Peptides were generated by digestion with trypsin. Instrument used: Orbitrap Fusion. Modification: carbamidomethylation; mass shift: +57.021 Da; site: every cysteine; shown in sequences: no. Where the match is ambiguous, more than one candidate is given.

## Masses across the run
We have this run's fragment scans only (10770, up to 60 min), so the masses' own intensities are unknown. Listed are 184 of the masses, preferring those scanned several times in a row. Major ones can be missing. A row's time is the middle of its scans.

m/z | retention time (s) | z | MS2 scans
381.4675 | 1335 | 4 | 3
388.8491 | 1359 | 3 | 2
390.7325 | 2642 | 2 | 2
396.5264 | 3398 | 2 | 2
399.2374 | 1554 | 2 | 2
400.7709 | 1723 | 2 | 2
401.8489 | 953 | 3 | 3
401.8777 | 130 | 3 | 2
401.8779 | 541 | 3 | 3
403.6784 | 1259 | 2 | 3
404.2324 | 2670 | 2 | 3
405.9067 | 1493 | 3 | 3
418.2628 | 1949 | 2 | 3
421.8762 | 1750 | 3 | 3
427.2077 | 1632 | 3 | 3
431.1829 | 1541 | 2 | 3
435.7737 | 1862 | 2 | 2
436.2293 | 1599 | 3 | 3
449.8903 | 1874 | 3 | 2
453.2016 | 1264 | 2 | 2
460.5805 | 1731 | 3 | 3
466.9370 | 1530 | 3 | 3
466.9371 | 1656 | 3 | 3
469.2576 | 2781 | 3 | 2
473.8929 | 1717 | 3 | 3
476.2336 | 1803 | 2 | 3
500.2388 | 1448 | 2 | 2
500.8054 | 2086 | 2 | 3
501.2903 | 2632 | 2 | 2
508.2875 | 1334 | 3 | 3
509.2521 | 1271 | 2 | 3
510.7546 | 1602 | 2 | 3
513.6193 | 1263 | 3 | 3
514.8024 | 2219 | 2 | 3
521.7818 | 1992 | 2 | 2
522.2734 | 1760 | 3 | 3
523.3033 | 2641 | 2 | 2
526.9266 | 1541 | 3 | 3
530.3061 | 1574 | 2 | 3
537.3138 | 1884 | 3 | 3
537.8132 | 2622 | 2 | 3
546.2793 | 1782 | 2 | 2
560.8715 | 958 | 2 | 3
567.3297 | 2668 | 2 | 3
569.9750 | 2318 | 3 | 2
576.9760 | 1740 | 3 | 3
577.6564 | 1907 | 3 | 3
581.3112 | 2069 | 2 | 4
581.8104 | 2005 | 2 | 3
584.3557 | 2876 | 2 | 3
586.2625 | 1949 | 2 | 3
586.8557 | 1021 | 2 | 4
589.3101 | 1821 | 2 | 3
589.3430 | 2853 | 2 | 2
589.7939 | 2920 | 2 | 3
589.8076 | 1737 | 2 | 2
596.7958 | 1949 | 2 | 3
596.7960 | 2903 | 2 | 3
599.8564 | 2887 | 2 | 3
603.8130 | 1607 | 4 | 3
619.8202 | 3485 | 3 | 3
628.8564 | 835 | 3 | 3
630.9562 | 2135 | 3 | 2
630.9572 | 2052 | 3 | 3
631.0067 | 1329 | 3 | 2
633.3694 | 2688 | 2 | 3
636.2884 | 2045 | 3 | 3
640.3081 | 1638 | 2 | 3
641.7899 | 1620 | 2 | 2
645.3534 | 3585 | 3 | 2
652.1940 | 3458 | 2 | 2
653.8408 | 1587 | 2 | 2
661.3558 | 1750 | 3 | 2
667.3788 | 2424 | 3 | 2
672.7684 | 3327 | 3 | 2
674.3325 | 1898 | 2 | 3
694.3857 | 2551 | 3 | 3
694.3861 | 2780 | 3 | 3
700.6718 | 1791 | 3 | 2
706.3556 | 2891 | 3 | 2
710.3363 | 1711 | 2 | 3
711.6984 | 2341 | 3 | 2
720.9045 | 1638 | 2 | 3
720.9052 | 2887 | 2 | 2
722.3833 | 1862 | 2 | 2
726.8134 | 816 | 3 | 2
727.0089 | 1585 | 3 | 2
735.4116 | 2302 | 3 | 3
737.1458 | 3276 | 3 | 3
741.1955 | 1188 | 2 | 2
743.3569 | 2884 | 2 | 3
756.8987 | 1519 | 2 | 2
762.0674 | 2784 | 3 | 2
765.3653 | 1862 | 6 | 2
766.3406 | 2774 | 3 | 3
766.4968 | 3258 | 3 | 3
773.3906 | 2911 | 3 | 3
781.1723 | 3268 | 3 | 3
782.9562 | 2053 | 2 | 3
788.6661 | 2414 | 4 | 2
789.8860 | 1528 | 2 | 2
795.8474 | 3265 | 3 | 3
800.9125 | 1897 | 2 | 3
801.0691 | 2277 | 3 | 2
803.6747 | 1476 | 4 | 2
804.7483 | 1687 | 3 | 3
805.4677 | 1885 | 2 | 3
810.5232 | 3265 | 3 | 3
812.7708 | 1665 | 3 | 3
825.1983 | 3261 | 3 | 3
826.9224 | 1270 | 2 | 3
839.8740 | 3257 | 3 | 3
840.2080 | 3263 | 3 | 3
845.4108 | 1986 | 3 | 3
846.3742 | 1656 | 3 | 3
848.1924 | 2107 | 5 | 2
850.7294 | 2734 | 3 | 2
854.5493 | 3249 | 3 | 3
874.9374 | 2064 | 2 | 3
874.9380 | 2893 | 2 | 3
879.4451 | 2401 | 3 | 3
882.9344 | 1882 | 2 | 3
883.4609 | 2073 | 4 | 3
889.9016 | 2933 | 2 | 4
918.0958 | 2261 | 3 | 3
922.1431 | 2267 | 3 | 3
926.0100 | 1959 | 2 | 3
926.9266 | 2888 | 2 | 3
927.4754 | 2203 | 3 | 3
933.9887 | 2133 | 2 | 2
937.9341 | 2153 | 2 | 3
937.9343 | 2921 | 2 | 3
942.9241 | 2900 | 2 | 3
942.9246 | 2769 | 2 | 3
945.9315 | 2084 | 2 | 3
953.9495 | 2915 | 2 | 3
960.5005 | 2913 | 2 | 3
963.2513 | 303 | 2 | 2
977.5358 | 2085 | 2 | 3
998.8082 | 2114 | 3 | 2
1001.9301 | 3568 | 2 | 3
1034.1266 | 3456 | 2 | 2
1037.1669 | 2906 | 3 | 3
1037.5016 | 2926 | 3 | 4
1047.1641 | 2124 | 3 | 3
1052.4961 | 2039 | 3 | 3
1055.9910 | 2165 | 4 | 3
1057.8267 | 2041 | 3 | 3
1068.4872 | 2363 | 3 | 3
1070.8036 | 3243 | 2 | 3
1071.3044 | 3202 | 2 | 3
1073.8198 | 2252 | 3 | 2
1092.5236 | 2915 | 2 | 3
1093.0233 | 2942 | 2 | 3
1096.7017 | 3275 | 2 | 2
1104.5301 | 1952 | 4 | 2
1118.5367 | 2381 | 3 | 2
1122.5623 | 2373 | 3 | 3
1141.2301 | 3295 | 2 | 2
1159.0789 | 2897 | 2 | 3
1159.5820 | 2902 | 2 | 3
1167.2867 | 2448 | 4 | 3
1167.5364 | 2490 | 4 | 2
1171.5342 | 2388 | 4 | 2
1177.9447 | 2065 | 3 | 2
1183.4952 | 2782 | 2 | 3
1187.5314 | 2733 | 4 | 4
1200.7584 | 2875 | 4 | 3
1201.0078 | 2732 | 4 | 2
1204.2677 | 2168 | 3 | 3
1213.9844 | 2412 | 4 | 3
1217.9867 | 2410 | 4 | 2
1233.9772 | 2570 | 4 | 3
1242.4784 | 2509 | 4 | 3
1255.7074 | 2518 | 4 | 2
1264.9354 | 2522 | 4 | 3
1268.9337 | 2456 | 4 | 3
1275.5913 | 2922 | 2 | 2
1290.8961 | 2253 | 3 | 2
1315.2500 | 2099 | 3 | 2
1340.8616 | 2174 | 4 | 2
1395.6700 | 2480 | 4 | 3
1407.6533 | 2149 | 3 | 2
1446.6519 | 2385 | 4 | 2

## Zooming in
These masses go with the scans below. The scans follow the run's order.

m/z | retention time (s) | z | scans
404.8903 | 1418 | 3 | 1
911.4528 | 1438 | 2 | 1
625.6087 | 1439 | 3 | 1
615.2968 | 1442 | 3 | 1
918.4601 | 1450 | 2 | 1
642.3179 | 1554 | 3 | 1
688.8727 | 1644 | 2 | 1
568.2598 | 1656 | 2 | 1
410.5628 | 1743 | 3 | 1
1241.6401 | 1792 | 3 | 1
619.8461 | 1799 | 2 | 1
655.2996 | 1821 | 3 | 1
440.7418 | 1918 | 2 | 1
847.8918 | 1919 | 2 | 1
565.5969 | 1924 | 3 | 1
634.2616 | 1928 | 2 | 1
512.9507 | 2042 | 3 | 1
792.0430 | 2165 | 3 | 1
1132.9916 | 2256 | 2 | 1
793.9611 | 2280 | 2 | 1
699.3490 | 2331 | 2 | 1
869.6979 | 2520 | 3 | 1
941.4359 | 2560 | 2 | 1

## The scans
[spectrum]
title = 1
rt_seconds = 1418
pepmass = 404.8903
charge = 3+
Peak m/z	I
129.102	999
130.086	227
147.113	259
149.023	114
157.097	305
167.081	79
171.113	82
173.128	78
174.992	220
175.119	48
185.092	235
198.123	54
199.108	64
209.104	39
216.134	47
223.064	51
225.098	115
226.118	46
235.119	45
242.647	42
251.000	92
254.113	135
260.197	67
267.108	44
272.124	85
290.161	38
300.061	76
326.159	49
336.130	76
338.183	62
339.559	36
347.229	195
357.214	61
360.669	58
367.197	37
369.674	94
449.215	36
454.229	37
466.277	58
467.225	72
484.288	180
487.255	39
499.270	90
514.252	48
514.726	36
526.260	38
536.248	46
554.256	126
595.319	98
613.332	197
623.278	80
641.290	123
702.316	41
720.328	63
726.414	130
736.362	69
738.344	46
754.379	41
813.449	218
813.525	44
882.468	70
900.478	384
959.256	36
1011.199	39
Peak identities:
mz,ion
147.113,y1 +K
260.197,y2 +I
347.229,y3 +S
484.288,y4 +H
242.647,y4++
613.332,y5 +E
726.414,y6 +L
813.449,y7 +S
900.478,y8 +S
499.270,y9++ +P
216.134,b2 +KS
157.097,b3++ +P
487.255,b5 +SS
129.102,y1-H2O
130.086,y1-NH3
466.277,y4-H2O
595.319,y5-H2O
882.468,y8-H2O
198.123,b2-H2O
199.108,b2-NH3
254.113,internal-SPS-H2O
272.124,internal-SPS
338.183,internal-HSI
467.225,internal-SLEH
514.252,internal-PSSLE
Best hit: KSPSSLEHSIK (0.99)

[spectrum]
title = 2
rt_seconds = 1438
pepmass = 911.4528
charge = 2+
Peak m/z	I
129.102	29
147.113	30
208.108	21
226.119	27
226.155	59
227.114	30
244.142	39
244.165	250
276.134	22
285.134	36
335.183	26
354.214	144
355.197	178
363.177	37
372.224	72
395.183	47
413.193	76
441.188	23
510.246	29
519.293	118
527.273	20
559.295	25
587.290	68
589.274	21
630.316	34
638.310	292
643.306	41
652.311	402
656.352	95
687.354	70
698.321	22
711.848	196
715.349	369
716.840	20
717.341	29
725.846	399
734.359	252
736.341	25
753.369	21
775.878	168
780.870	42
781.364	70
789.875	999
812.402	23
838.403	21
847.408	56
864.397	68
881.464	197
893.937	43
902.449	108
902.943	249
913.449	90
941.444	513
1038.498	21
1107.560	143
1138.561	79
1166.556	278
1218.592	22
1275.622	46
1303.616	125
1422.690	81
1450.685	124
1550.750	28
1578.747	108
Peak identities:
mz,ion
147.113,y1 +K
244.165,y2 +P
372.224,y3 +Q
519.293,y4 +F
656.352,y5 +H
881.464,y7 +PQ
1107.560,y9 +PE
244.142,b2 +SR
587.290,b7
715.349,b8 +Q
812.402,b9 +P
941.444,b10 +E
1038.498,b11 +P
1166.556,b12 +Q
1303.616,b13 +H
652.311,b13++
1450.685,b14 +F
725.846,b14++
1578.747,b15 +Q
789.875,b15++
838.403,b16++ +P
129.102,y1-H2O
226.155,y2-H2O
354.214,y3-H2O
355.197,y3-NH3
1218.592,y10-NH3
227.114,b2-NH3
698.321,b8-NH3
643.306,b13-H2O++
716.840,b14-H2O++
780.870,b15-H2O++
781.364,b15-NH3++
559.295,a7
687.354,a8
913.449,a10
1138.561,a12
1275.622,a13
1422.690,a14
1550.750,a15
902.449,precursor-H2O++
902.943,precursor-NH3++
226.119,internal-QP
276.134,internal-FQ
285.134,internal-HF
363.177,internal-PQH
413.193,internal-QHF
510.246,internal-PQHF
589.274,internal-PEPQH
638.310,internal-PQHFQ
736.341,internal-PEPQHF
717.341,b14-H2O++ isotope
Best hit: SRGAGSAQPEPQHFQPK (0.98)

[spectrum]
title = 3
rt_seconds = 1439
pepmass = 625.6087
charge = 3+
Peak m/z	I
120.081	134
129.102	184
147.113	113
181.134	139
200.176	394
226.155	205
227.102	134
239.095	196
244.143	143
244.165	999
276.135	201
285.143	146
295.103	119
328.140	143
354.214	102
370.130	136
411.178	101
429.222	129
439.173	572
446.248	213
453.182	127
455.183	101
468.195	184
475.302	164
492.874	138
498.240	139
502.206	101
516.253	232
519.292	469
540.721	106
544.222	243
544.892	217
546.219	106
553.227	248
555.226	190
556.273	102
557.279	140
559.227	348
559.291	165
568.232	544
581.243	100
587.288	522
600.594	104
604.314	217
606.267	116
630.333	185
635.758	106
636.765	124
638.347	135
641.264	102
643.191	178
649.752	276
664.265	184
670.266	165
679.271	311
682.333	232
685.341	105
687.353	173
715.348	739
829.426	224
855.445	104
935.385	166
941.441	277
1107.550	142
Relative to scan 2, the neutral mass is about 52.91 Da heavier. Recurring here: that scan's b2, b7, b8, y1, y2 and y4.
Peak identities:
mz,ion
147.113,y1 +K
244.165,y2 +P
519.292,y4 +FQ
244.143,b2 +SR
429.222,b5 +GAG
516.253,b6 +S
587.288,b7 +A
715.348,b8 +Q
129.102,y1-H2O
226.155,y2-H2O
354.214,y3-H2O
635.758,y10-H2O++
498.240,b6-H2O
285.143,b7-H2O++
559.291,a7
687.353,a8
120.081,imm(F)
Best hit: SRGAGSAQPEPQHFQPK + an iron(III) ion in place of three protons (+52.911 Da) (site open) (0.90)

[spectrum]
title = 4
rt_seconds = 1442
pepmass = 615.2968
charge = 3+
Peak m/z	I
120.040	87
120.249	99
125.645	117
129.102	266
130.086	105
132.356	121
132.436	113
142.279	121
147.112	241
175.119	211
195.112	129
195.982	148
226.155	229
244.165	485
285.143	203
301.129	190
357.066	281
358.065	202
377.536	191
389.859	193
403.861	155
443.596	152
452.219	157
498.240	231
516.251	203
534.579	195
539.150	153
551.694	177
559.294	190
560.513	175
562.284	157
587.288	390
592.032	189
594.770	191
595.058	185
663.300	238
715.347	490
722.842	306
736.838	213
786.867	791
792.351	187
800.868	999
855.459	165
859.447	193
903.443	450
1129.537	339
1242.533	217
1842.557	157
Peak identities: nothing assigned
Best hit: no peptide assigned

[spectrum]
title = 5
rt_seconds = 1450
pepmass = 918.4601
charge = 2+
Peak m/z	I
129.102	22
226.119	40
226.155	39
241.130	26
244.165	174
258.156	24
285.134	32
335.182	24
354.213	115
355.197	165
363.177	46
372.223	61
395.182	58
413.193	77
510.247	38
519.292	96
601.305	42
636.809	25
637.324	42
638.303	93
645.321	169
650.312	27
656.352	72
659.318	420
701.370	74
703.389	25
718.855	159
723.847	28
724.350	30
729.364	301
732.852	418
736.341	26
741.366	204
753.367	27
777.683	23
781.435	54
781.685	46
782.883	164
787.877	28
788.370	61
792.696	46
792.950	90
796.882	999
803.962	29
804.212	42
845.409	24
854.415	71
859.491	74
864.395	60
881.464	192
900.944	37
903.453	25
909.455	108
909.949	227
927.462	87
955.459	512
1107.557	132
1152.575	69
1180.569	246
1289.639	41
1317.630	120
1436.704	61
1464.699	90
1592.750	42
Against scan 2, this peptide measures about 14.01 Da heavier. Shared peaks include scan 2's y2, y3, y4, y5, y7 and y9. Moved by the same mass: scan 2's b2 to 258.156, b7 to 601.305, b8 to 729.364, b10 to 955.459, b12 to 1180.569.
Peak identities:
mz,ion
244.165,y2 +PK
372.223,y3 +Q
519.292,y4 +F
656.352,y5 +H
881.464,y7 +PQ
1107.557,y9 +PE
258.156,b2 +SR[Methyl]
601.305,b7
729.364,b8 +Q
955.459,b10 +PE
1180.569,b12 +PQ
1317.630,b13 +H
659.318,b13++
1464.699,b14 +F
732.852,b14++
1592.750,b15 +Q
796.882,b15++
845.409,b16++ +P
129.102,y1-H2O
226.155,y2-H2O
354.213,y3-H2O
355.197,y3-NH3
1289.639,y11-NH3
645.321,y11-NH3++
241.130,b2-NH3
650.312,b13-H2O++
723.847,b14-H2O++
787.877,b15-H2O++
788.370,b15-NH3++
701.370,a8
927.462,a10
1152.575,a12
1436.704,a14
909.455,precursor-H2O++
909.949,precursor-NH3++
226.119,internal-QP
285.134,internal-HF
363.177,internal-PQH
413.193,internal-QHF
510.247,internal-PQHF
638.303,internal-PQHFQ
736.341,internal-PEPQHF
724.350,b14-H2O++ isotope
Best hit: SR[Methyl]GAGSAQPEPQHFQPK (0.90)

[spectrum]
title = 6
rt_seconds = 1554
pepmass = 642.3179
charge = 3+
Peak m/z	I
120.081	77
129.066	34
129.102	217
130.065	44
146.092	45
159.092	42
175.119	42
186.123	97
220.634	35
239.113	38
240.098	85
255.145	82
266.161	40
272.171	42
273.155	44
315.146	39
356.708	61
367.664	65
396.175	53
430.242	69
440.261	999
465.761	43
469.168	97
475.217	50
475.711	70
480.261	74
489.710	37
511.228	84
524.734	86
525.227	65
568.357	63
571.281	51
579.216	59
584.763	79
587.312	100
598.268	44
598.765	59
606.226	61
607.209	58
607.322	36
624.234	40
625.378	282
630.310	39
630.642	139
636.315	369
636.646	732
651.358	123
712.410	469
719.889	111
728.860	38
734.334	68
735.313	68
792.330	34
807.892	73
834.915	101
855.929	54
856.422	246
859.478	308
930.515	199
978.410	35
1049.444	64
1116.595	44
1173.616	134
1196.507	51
Peak identities:
mz,ion
175.119,y1 +R
272.171,y2 +P
440.261,y4 +PA
220.634,y4++
568.357,y5 +K
625.378,y6 +G
712.410,y7 +S
356.708,y7++
859.478,y8 +F
430.242,y8++
930.515,y9 +A
465.761,y9++
1116.595,y10 +W
1173.616,y11 +G
587.312,y11++
651.358,y12++ +K
719.889,y13++ +H
834.915,y15++ +DD
624.234,b5
255.145,y2-NH3
239.113,b2-H2O
240.098,b2-NH3
469.168,b4-H2O
606.226,b5-H2O
607.209,b5-NH3
367.664,b6-H2O++
792.330,b7-NH3
396.175,b7-H2O++
978.410,b8-NH3
489.710,b8-NH3++
1049.444,b9-NH3
524.734,b9-H2O++
525.227,b9-NH3++
1196.507,b10-NH3
598.268,b10-H2O++
598.765,b10-NH3++
636.315,precursor-H2O+++
636.646,precursor-NH3+++
186.123,internal-KG
266.161,internal-HK
273.155,internal-SGK
315.146,internal-GWA
120.081,imm(F)
159.092,imm(W)
Best hit: QQDDHKGWAFSGKPAPR (0.99)

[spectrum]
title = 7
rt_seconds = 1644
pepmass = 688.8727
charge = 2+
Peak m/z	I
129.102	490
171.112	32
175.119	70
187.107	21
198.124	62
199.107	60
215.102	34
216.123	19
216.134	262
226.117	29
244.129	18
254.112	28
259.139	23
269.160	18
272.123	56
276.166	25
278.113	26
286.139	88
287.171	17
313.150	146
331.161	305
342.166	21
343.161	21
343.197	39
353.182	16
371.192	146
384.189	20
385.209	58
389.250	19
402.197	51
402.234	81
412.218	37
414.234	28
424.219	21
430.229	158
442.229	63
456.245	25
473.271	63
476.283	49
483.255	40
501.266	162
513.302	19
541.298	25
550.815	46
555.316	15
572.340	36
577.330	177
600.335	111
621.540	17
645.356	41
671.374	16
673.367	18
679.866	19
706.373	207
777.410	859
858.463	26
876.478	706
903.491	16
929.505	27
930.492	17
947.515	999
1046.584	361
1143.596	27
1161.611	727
Peak identities:
mz,ion
175.119,y1 +R
276.166,y2 +T
389.250,y3 +L
476.283,y4 +S
577.330,y5 +T
706.373,y6 +E
777.410,y7 +A
876.478,y8 +V
947.515,y9 +A
1046.584,y10 +V
1161.611,y11 +D
645.356,y12++ +K
216.134,b2 +SK
331.161,b3 +D
430.229,b4 +V
501.266,b5 +A
600.335,b6 +V
671.374,b7 +A
259.139,y2-NH3
858.463,y8-H2O
929.505,y9-H2O
930.492,y9-NH3
1143.596,y11-H2O
198.124,b2-H2O
199.107,b2-NH3
313.150,b3-H2O
412.218,b4-H2O
483.255,b5-H2O
442.229,b9-H2O++
402.234,a4
473.271,a5
572.340,a6
679.866,precursor-H2O++
171.112,internal-VA
187.107,internal-DV-CO
215.102,internal-DV
244.129,internal-KD
286.139,internal-DVA
343.197,internal-KDV
371.192,internal-AVAE
385.209,internal-DVAV
414.234,internal-KDVA
Best hit: SKDVAVAETSLTR (0.99)

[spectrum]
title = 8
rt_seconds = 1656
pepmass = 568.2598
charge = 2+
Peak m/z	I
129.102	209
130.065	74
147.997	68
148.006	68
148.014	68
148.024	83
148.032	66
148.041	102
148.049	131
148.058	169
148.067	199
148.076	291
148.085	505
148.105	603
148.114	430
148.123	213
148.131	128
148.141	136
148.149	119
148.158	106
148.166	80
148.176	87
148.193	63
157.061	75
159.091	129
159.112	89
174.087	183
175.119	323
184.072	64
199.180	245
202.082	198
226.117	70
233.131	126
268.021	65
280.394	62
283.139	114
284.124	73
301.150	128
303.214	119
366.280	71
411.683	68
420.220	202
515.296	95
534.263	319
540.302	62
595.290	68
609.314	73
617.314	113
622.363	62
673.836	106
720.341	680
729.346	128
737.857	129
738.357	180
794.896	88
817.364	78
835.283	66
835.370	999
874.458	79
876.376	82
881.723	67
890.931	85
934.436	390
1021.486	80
Peak identities:
mz,ion
175.119,y1 +R
420.220,y4 +GST
534.263,y5 +N
720.341,y6 +W
835.370,y7 +D
934.436,y8 +V
202.082,b2 +NS
301.150,b3 +V
817.364,y7-H2O
184.072,b2-H2O
283.139,b3-H2O
284.124,b3-NH3
174.087,a2
159.091,imm(W)
Best hit: NSVDWNGSTR (0.99)

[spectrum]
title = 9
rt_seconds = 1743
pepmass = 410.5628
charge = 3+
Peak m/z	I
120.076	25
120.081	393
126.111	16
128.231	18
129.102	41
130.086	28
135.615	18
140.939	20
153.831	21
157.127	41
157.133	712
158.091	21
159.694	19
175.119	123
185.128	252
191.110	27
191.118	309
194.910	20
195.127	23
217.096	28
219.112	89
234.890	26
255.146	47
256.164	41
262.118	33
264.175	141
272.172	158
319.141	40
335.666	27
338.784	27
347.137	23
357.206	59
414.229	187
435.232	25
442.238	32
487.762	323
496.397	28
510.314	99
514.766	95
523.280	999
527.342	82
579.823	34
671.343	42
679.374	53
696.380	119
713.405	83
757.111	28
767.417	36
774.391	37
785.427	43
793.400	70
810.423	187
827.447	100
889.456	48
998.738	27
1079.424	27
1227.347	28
Peak identities:
mz,ion
175.119,y1 +R
272.172,y2 +P
527.342,y4 +VR
264.175,y4++
713.405,y6 +GE
357.206,y6++
827.447,y7 +N
414.229,y7++
487.762,y8++ +F
523.280,y9++ +A
579.823,y10++ +L
185.128,b2 +AL
256.164,b3 +A
158.091,y1-NH3
255.146,y2-NH3
510.314,y4-NH3
696.380,y6-NH3
810.423,y7-NH3
514.766,y9-NH3++
157.133,a2
191.118,internal-AF-CO
219.112,internal-AF
262.118,internal-FN
319.141,internal-FNG
442.238,internal-GEVR
120.081,imm(F)
Best hit: ALAFNGEVRPR (0.99)

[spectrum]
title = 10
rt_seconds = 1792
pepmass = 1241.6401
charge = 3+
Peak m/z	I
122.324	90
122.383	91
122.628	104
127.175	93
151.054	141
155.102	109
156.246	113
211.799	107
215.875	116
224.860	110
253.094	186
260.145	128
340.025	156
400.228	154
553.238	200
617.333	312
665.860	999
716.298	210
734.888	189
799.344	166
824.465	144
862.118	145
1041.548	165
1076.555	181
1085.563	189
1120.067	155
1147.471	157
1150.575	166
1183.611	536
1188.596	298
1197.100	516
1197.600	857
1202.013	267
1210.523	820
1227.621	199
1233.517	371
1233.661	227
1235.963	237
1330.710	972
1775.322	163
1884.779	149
Peak identities:
mz,ion
400.228,y3 +PQR
824.465,y7
1233.661,y11
617.333,y11++
1330.710,y12 +P
665.860,y12++
1041.548,b21++
1197.100,b24++ +SSH
1120.067,b23-NH3++
1188.596,b24-NH3++
1235.963,precursor-NH3+++
1197.600,b24++ isotope
Best hit: HHRPPIPGPSTSTVTATATTASSHPPPSQPEVVPQR (0.60); or another sequence or form (0.40)

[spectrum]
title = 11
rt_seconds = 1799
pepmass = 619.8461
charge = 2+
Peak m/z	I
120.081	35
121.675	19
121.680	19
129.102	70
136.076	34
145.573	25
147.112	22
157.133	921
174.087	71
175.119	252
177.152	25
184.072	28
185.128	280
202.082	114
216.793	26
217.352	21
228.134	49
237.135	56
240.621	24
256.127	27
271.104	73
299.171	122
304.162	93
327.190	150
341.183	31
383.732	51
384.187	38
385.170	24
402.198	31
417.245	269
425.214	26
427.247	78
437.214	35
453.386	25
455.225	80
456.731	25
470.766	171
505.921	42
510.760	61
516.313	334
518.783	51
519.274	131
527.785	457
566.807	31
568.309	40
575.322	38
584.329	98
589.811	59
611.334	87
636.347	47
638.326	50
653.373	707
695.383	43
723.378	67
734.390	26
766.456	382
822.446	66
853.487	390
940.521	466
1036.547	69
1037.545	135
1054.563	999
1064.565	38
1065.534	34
Peak identities:
mz,ion
175.119,y1 +R
304.162,y2 +E
417.245,y3 +L
516.313,y4 +V
653.373,y5 +H
327.190,y5++
766.456,y6 +L
383.732,y6++
853.487,y7 +S
427.247,y7++
940.521,y8 +S
470.766,y8++
1054.563,y9 +N
527.785,y9++
584.329,y10++ +I
185.128,b2 +AI
299.171,b3 +N
723.378,b7
822.446,b8 +V
1064.565,b10 +LE
636.347,y5-NH3
1036.547,y9-H2O
1037.545,y9-NH3
518.783,y9-H2O++
519.274,y9-NH3++
575.322,y10-H2O++
455.225,b5-H2O
568.309,b6-H2O
157.133,a2
695.383,a7
611.334,precursor-NH3++
174.087,internal-NS-CO
184.072,internal-NS-H2O
202.082,internal-NS
228.134,internal-IN
237.135,internal-HV
402.198,internal-INSS
425.214,internal-SSLH
Best hit: AINSSLHVLER (0.99)

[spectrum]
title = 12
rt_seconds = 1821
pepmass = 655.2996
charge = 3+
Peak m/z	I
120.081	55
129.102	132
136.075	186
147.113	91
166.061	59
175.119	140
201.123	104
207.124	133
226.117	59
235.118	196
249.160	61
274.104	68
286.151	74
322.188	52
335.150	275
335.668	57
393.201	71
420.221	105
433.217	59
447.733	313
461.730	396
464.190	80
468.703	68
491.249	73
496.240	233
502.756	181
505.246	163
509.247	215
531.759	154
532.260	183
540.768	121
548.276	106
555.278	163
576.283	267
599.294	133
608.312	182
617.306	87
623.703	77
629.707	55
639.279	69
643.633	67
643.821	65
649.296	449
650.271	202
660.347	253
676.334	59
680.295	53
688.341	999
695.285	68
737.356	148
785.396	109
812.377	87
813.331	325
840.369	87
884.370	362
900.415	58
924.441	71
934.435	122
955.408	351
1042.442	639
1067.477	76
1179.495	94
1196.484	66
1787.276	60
Peak identities:
mz,ion
175.119,y1 +R
335.150,y2 +C
464.190,y3 +E
650.271,y4 +W
813.331,y5 +Y
884.370,y6 +A
955.408,y7 +A
1042.442,y8 +S
1179.495,y9 +H
286.151,b2 +ER
433.217,b3 +F
617.306,b5 +PS
688.341,b6 +A
785.396,b7 +P
393.201,b7++
461.730,b8++ +H
505.246,b9++ +S
540.768,b10++ +A
576.283,b11++ +A
599.294,b5-H2O
335.668,b6-H2O++
496.240,b9-H2O++
531.759,b10-H2O++
660.347,a6
649.296,precursor-H2O+++
207.124,internal-PH-CO
235.118,internal-PH
120.081,imm(F)
136.075,imm(Y)
532.260,b10-H2O++ isotope
Best hit: ERFPSAPHSAAYWECR (0.99)

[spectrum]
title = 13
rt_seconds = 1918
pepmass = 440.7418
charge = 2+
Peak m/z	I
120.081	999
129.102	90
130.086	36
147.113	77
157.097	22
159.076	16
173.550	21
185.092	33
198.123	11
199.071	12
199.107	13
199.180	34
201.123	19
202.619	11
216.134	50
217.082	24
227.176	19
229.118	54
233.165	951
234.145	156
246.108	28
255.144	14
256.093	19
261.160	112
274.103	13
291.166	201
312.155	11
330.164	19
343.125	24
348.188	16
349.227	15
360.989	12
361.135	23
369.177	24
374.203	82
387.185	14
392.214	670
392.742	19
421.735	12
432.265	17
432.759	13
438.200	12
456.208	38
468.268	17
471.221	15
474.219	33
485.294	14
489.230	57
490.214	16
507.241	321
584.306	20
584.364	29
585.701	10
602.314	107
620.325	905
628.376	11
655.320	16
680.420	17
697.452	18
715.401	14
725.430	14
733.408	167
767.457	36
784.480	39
Peak identities:
mz,ion
147.113,y1 +K
234.145,y2 +S
291.166,y3 +G
392.214,y4 +T
507.241,y5 +D
620.325,y6 +I
733.408,y7 +I
261.160,b2 +FI
129.102,y1-H2O
130.086,y1-NH3
216.134,y2-H2O
374.203,y4-H2O
489.230,y5-H2O
490.214,y5-NH3
602.314,y6-H2O
715.401,y7-H2O
233.165,a2
159.076,internal-TG
199.071,internal-DT-H2O
199.180,internal-II-CO
201.123,internal-ID-CO
217.082,internal-DT
227.176,internal-II
229.118,internal-ID
246.108,internal-TGS
256.093,internal-DTG-H2O
274.103,internal-DTG
312.155,internal-IDT-H2O
330.164,internal-IDT
361.135,internal-DTGS
387.185,internal-IDTG
120.081,imm(F)
Best hit: FIIDTGSK (0.99)

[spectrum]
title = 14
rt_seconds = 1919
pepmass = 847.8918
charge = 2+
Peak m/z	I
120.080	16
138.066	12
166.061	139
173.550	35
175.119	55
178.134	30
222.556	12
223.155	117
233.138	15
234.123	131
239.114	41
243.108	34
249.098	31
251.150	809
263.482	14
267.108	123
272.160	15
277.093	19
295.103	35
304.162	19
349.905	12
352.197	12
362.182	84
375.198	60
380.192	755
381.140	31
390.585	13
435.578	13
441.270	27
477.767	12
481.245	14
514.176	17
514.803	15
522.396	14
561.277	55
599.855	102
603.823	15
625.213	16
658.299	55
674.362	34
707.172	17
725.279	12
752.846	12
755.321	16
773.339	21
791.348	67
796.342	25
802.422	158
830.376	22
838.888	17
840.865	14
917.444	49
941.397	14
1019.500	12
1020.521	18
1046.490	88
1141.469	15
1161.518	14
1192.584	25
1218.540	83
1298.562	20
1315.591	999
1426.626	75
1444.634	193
Peak identities:
mz,ion
175.119,y1 +R
304.162,y2 +E
375.198,y3 +A
561.277,y4 +W
674.362,y5 +L
802.422,y6 +Q
917.444,y7 +D
1046.490,y8 +E
1161.518,y9 +D
1218.540,y10 +G
1315.591,y11 +P
658.299,y11++
1444.634,y12 +E
791.348,y13++ +H
251.150,b2 +LH
380.192,b3 +E
1298.562,y11-NH3
1426.626,y12-H2O
233.138,b2-H2O
362.182,b3-H2O
223.155,a2
352.197,a3
838.888,precursor-H2O++
239.114,internal-HE-CO
249.098,internal-HE-H2O
267.108,internal-HE
514.176,internal-PGDED
Best hit: LHEPGDEDQLWAER (0.99)

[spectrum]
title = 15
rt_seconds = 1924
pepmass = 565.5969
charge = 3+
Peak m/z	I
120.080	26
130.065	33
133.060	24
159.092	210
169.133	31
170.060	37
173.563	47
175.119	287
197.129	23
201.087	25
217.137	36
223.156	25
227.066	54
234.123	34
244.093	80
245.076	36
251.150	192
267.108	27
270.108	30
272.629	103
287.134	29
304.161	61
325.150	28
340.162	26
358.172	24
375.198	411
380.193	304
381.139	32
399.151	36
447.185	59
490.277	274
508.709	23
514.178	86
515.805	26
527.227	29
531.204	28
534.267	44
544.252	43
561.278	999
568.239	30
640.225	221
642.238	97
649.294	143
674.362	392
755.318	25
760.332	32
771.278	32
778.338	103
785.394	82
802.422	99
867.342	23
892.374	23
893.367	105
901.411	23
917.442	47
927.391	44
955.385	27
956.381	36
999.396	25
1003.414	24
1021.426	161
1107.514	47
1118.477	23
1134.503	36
Same neutral mass as scan 14, in a different charge state and at about the same time. Shared peaks include that scan's b3, y1, y2, y3, y4, y5, y6 and y7.
Peak identities:
mz,ion
175.119,y1 +R
304.161,y2 +E
375.198,y3 +A
561.278,y4 +W
674.362,y5 +L
802.422,y6 +Q
917.442,y7 +D
251.150,b2 +LH
380.193,b3 +E
534.267,b5 +PG
649.294,b6 +D
325.150,b6++
778.338,b7 +E
893.367,b8 +D
447.185,b8++
1021.426,b9 +Q
1134.503,b10 +L
287.134,y2-NH3
358.172,y3-NH3
544.252,y4-NH3
272.629,y4-NH3++
785.394,y6-NH3
760.332,b7-H2O
1003.414,b9-H2O
223.156,a2
201.087,internal-AE
227.066,internal-DE-H2O
244.093,internal-DQ
245.076,internal-DE
267.108,internal-HE
270.108,internal-PGD
399.151,internal-EPGD
514.178,internal-PGDED
642.238,internal-PGDEDQ
159.092,imm(W)
Best hit: LHEPGDEDQLWAER (0.99)

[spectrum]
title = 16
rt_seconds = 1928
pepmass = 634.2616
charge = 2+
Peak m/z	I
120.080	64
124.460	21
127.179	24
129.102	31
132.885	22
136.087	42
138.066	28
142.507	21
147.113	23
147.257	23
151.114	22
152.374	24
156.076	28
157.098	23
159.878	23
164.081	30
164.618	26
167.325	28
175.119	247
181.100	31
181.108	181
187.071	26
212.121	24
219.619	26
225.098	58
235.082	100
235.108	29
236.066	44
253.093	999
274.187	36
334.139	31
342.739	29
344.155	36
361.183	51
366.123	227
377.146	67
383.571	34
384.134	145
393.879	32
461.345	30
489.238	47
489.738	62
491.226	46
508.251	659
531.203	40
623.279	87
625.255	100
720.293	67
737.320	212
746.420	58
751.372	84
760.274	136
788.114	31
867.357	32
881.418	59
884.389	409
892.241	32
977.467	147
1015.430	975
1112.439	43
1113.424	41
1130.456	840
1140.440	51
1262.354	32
Peak identities:
mz,ion
175.119,y1 +R
361.183,y3 +GE
508.251,y4 +F
623.279,y5 +D
737.320,y6 +N
884.389,y7 +F
1015.430,y8 +M
1130.456,y9 +D
253.093,b2 +HD
384.134,b3 +M
531.203,b4 +F
760.274,b6 +ND
344.155,y3-NH3
491.226,y4-NH3
720.293,y6-NH3
867.357,y7-NH3
1112.439,y9-H2O
1113.424,y9-NH3
235.082,b2-H2O
366.123,b3-H2O
225.098,a2
625.255,precursor-H2O++
187.071,internal-GE
334.139,internal-FGE
377.146,internal-FND
120.080,imm(F)
Best hit: HDMFNDFGER (0.99)

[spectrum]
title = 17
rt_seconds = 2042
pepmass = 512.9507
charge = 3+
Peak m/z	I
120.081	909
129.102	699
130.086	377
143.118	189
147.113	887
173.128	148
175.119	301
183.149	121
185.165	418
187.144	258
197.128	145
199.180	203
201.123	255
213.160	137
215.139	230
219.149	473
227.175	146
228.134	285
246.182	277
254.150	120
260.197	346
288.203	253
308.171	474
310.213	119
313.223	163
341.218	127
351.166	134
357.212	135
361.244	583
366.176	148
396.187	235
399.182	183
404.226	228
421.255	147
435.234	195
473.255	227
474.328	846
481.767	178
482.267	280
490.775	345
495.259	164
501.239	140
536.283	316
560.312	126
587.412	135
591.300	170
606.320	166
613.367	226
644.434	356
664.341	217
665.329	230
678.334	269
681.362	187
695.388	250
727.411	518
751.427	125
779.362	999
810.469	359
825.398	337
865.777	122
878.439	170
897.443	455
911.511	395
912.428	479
Peak identities:
mz,ion
147.113,y1 +K
260.197,y2 +I
361.244,y3 +T
474.328,y4 +I
587.412,y5 +L
644.434,y6 +G
308.171,b3 +AVH
421.255,b4 +I
536.283,b5 +D
665.329,b6 +E
779.362,b7 +N
129.102,y1-H2O
130.086,y1-NH3
143.118,a2
366.176,internal-HID
Best hit: AVHIDENNGLITIK (0.99)

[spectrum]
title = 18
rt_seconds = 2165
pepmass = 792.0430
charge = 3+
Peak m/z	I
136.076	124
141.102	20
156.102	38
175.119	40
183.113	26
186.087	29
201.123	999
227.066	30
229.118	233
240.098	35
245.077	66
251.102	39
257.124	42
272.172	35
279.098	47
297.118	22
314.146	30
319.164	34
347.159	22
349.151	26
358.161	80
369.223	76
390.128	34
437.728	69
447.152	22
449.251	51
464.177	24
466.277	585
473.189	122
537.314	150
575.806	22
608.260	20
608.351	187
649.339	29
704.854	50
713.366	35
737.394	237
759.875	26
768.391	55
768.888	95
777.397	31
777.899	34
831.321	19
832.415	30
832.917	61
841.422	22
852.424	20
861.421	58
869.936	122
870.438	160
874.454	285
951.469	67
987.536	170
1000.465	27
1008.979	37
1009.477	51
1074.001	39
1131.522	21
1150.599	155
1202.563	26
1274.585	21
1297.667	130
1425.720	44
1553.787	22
Peak identities:
mz,ion
175.119,y1 +R
272.172,y2 +P
369.223,y3 +P
466.277,y4 +P
537.314,y5 +A
608.351,y6 +A
737.394,y7 +E
874.454,y8 +H
437.728,y8++
987.536,y9 +L
1150.599,y10 +Y
575.806,y10++
1297.667,y11 +F
649.339,y11++
1425.720,y12 +Q
713.366,y12++
1553.787,y13 +Q
777.397,y13++
841.422,y14++ +Q
869.936,y15++ +G
951.469,y16++ +Y
1008.979,y17++ +D
229.118,b2 +DI
358.161,b3 +E
473.189,b4 +D
449.251,y4-NH3
704.854,y12-NH3++
768.391,y13-H2O++
768.888,y13-NH3++
832.415,y14-H2O++
832.917,y14-NH3++
861.421,y15-NH3++
1000.465,y17-NH3++
201.123,a2
186.087,internal-GQ
227.066,internal-ED-H2O
245.077,internal-ED
251.102,internal-DY-CO
257.124,internal-QQ
279.098,internal-DY
314.146,internal-GQQ
349.151,internal-YGQ
464.177,internal-DYGQ
136.076,imm(Y)
777.899,y13++ isotope
870.438,y15++ isotope
1009.477,y17++ isotope
Best hit: DIEDYGQQQFYLHEAAPPPR (0.99)

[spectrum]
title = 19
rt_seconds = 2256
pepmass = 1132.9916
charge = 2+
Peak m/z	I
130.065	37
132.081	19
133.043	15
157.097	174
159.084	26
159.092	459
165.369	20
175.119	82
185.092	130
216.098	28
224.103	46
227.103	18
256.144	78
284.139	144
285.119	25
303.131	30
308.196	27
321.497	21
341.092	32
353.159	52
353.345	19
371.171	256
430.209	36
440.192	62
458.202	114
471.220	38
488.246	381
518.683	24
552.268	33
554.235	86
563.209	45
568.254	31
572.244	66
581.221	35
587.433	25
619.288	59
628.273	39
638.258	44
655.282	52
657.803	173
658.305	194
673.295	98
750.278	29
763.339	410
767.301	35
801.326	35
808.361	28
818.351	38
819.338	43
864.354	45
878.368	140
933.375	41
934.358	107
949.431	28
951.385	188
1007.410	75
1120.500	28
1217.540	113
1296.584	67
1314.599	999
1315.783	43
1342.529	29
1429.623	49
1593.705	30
Peak identities:
mz,ion
175.119,y1 +R
488.246,y4 +PSE
619.288,y5 +M
763.339,y7 +GS
878.368,y8 +D
1007.410,y9 +E
1120.500,y10 +L
1217.540,y11 +P
1314.599,y12 +P
657.803,y12++
1429.623,y13 +D
185.092,b2 +SP
371.171,b3 +W
458.202,b4 +S
572.244,b5 +N
673.295,b6 +T
951.385,b8 +YD
471.220,y4-NH3
1296.584,y12-H2O
353.159,b3-H2O
440.192,b4-H2O
554.235,b5-H2O
655.282,b6-H2O
818.351,b7-H2O
819.338,b7-NH3
933.375,b8-H2O
934.358,b8-NH3
157.097,a2
430.209,a4
216.098,internal-NT
256.144,internal-PW-CO
284.139,internal-PW
285.119,internal-SNT-H2O
303.131,internal-SNT
308.196,internal-PPL
552.268,internal-PPLED
159.092,imm(W)
658.305,y12++ isotope
Best hit: SPWSNTYDPPLEDGSMPSER (0.99)

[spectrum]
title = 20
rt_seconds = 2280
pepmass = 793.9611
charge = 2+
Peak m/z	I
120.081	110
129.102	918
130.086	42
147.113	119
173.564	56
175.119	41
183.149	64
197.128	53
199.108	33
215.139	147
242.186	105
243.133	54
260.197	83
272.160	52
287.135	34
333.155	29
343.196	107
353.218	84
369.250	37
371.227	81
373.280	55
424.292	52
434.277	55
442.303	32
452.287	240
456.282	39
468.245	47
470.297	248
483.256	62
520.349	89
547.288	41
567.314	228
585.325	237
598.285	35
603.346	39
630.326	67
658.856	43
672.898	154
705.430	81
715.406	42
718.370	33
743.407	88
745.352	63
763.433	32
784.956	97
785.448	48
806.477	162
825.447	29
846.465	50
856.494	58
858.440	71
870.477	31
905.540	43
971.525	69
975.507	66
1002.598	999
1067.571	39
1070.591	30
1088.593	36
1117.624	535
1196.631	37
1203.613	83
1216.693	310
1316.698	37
Peak identities:
mz,ion
147.113,y1 +K
260.197,y2 +L
373.280,y3 +L
520.349,y4 +F
705.430,y6 +GQ
806.477,y7 +T
905.540,y8 +V
1002.598,y9 +P
1117.624,y10 +D
1216.693,y11 +V
672.898,y12++ +K
243.133,b2 +EL
371.227,b3 +K
470.297,b4 +V
585.325,b5 +D
1067.571,b10
129.102,y1-H2O
130.086,y1-NH3
242.186,y2-H2O
353.218,b3-H2O
452.287,b4-H2O
567.314,b5-H2O
763.433,b7-H2O
1196.631,b11-H2O
215.139,a2
442.303,a4
784.956,precursor-H2O++
785.448,precursor-NH3++
197.128,internal-PV
287.135,internal-TGQ
333.155,internal-GQF
343.196,internal-KVD
456.282,internal-LKVD
483.256,internal-PVTGQ
630.326,internal-PVTGQF
120.081,imm(F)
Best hit: ELKVDPVTGQFLLK (0.99)

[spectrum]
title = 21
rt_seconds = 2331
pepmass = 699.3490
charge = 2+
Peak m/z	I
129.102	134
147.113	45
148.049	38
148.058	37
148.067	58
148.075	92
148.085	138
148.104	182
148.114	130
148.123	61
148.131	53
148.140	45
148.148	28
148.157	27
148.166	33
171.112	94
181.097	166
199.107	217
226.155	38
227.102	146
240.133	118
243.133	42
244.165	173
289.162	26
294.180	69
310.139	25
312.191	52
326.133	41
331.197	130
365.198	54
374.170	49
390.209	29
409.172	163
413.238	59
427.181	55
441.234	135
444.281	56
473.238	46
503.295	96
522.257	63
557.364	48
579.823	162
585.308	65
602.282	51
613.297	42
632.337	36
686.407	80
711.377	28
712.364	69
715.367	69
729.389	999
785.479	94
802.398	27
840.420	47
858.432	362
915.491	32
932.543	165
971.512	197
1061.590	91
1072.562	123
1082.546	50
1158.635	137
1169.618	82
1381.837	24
Peak identities:
mz,ion
289.162,y2 +NR
390.209,y3 +T
503.295,y4 +L
632.337,y5 +E
729.389,y6 +P
365.198,y6++
858.432,y7 +E
971.512,y8 +L
1072.562,y9 +T
1169.618,y10 +P
585.308,y10++
326.133,b3 +[Acetyl]-GEP
427.181,b4 +T
711.377,y6-H2O
712.364,y6-NH3
840.420,y7-H2O
409.172,b4-H2O
522.257,b5-H2O
171.112,internal-PT-CO
181.097,internal-PT-H2O
199.107,internal-PT
227.102,internal-EP
243.133,internal-LE
294.180,internal-PTL-H2O
312.191,internal-PTL
441.234,internal-EPTL
Best hit: [Acetyl]-GEPTLEPELTNR (0.99)

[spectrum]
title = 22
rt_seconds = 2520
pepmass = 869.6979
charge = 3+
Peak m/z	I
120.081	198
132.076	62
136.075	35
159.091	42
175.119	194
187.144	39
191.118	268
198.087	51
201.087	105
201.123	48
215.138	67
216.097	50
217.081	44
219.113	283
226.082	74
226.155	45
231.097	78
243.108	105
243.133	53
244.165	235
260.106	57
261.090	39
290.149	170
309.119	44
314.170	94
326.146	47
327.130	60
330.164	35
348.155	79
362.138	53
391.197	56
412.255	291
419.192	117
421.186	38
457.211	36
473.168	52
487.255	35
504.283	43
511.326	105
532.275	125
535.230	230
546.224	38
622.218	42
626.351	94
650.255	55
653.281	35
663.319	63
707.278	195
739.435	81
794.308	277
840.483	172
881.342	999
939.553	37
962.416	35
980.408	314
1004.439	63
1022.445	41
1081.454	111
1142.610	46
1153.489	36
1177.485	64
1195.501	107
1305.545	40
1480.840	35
Peak identities:
mz,ion
175.119,y1 +R
421.186,y3 +MD
535.230,y4 +N
650.255,y5 +D
707.278,y6 +G
794.308,y7 +S
881.342,y8 +S
980.408,y9 +V
1081.454,y10 +T
1195.501,y11 +N
219.113,b2 +AF
290.149,b3 +A
419.192,b4 +E
532.275,b5 +L
663.319,b6 +M
1022.445,b9 +ETE
1153.489,b10 +M
1177.485,y11-H2O
1305.545,y12-H2O
653.281,y12-H2O++
1004.439,b9-H2O
191.118,a2
391.197,a4
504.283,a5
198.087,internal-NT-H2O
201.087,internal-AE
201.123,internal-TV
215.138,internal-EL-CO
216.097,internal-NT
231.097,internal-ET
243.108,internal-QN
243.133,internal-EL
260.106,internal-MQ
261.090,internal-ME
314.170,internal-AEL
348.155,internal-FAE
362.138,internal-MET
120.081,imm(F)
Best hit: AFAELMETEMMQNTVSSGDNMDR (0.99)

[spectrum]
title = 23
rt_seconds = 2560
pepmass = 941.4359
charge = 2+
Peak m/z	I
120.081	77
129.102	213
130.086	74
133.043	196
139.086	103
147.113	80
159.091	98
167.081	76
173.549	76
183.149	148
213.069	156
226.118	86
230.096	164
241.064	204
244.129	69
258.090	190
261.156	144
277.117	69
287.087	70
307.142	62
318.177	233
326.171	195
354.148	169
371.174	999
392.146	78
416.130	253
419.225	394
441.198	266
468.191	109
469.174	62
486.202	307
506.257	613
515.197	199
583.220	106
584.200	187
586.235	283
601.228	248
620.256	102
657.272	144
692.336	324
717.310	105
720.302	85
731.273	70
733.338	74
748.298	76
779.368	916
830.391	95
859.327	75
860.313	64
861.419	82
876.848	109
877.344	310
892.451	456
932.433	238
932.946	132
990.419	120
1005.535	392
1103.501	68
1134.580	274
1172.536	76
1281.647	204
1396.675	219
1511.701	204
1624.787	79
Peak identities:
mz,ion
147.113,y1 +K
261.156,y2 +N
318.177,y3 +G
419.225,y4 +T
506.257,y5 +S
692.336,y6 +W
779.368,y7 +S
892.451,y8 +L
1005.535,y9 +L
1134.580,y10 +E
1281.647,y11 +F
1396.675,y12 +D
1511.701,y13 +D
1624.787,y14 +L
861.419,y15++ +P
258.090,b2 +CP
371.174,b3 +L
486.202,b4 +D
601.228,b5 +D
748.298,b6 +F
877.344,b7 +E
990.419,b8 +L
1103.501,b9 +L
129.102,y1-H2O
130.086,y1-NH3
244.129,y2-NH3
468.191,b4-H2O
583.220,b5-H2O
859.327,b7-H2O
1172.536,b10-H2O
133.043,a1
230.096,a2
720.302,a6
932.433,precursor-H2O++
277.117,internal-FE
326.171,internal-PLD
392.146,internal-DFE
441.198,internal-PLDD
717.310,internal-PLDDFE
120.081,imm(F)
159.091,imm(W)
Best hit: CPLDDFELLSWSTGNK (0.99)

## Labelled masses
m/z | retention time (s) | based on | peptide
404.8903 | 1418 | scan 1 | KSPSSLEHSIK
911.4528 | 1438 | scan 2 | SRGAGSAQPEPQHFQPK
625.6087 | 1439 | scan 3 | SRGAGSAQPEPQHFQPK and an iron(III) ion in place of three protons (+52.911 Da), position not fixed by the fragments
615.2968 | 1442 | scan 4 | unlabelled
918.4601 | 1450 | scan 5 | SR[Methyl]GAGSAQPEPQHFQPK
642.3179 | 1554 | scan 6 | QQDDHKGWAFSGKPAPR
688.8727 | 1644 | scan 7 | SKDVAVAETSLTR
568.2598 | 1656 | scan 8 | NSVDWNGSTR
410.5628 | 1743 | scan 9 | ALAFNGEVRPR
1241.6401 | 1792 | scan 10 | HHRPPIPGPSTSTVTATATTASSHPPPSQPEVVPQR (uncertain)
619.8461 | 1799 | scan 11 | AINSSLHVLER
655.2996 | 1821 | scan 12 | ERFPSAPHSAAYWECR
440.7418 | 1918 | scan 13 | FIIDTGSK
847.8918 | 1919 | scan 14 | LHEPGDEDQLWAER
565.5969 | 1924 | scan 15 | LHEPGDEDQLWAER
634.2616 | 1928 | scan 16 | HDMFNDFGER
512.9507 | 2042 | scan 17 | AVHIDENNGLITIK
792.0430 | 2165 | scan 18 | DIEDYGQQQFYLHEAAPPPR
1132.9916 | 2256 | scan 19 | SPWSNTYDPPLEDGSMPSER
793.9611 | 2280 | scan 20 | ELKVDPVTGQFLLK
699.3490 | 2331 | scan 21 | [Acetyl]-GEPTLEPELTNR
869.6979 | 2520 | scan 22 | AFAELMETEMMQNTVSSGDNMDR
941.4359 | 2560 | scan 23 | CPLDDFELLSWSTGNK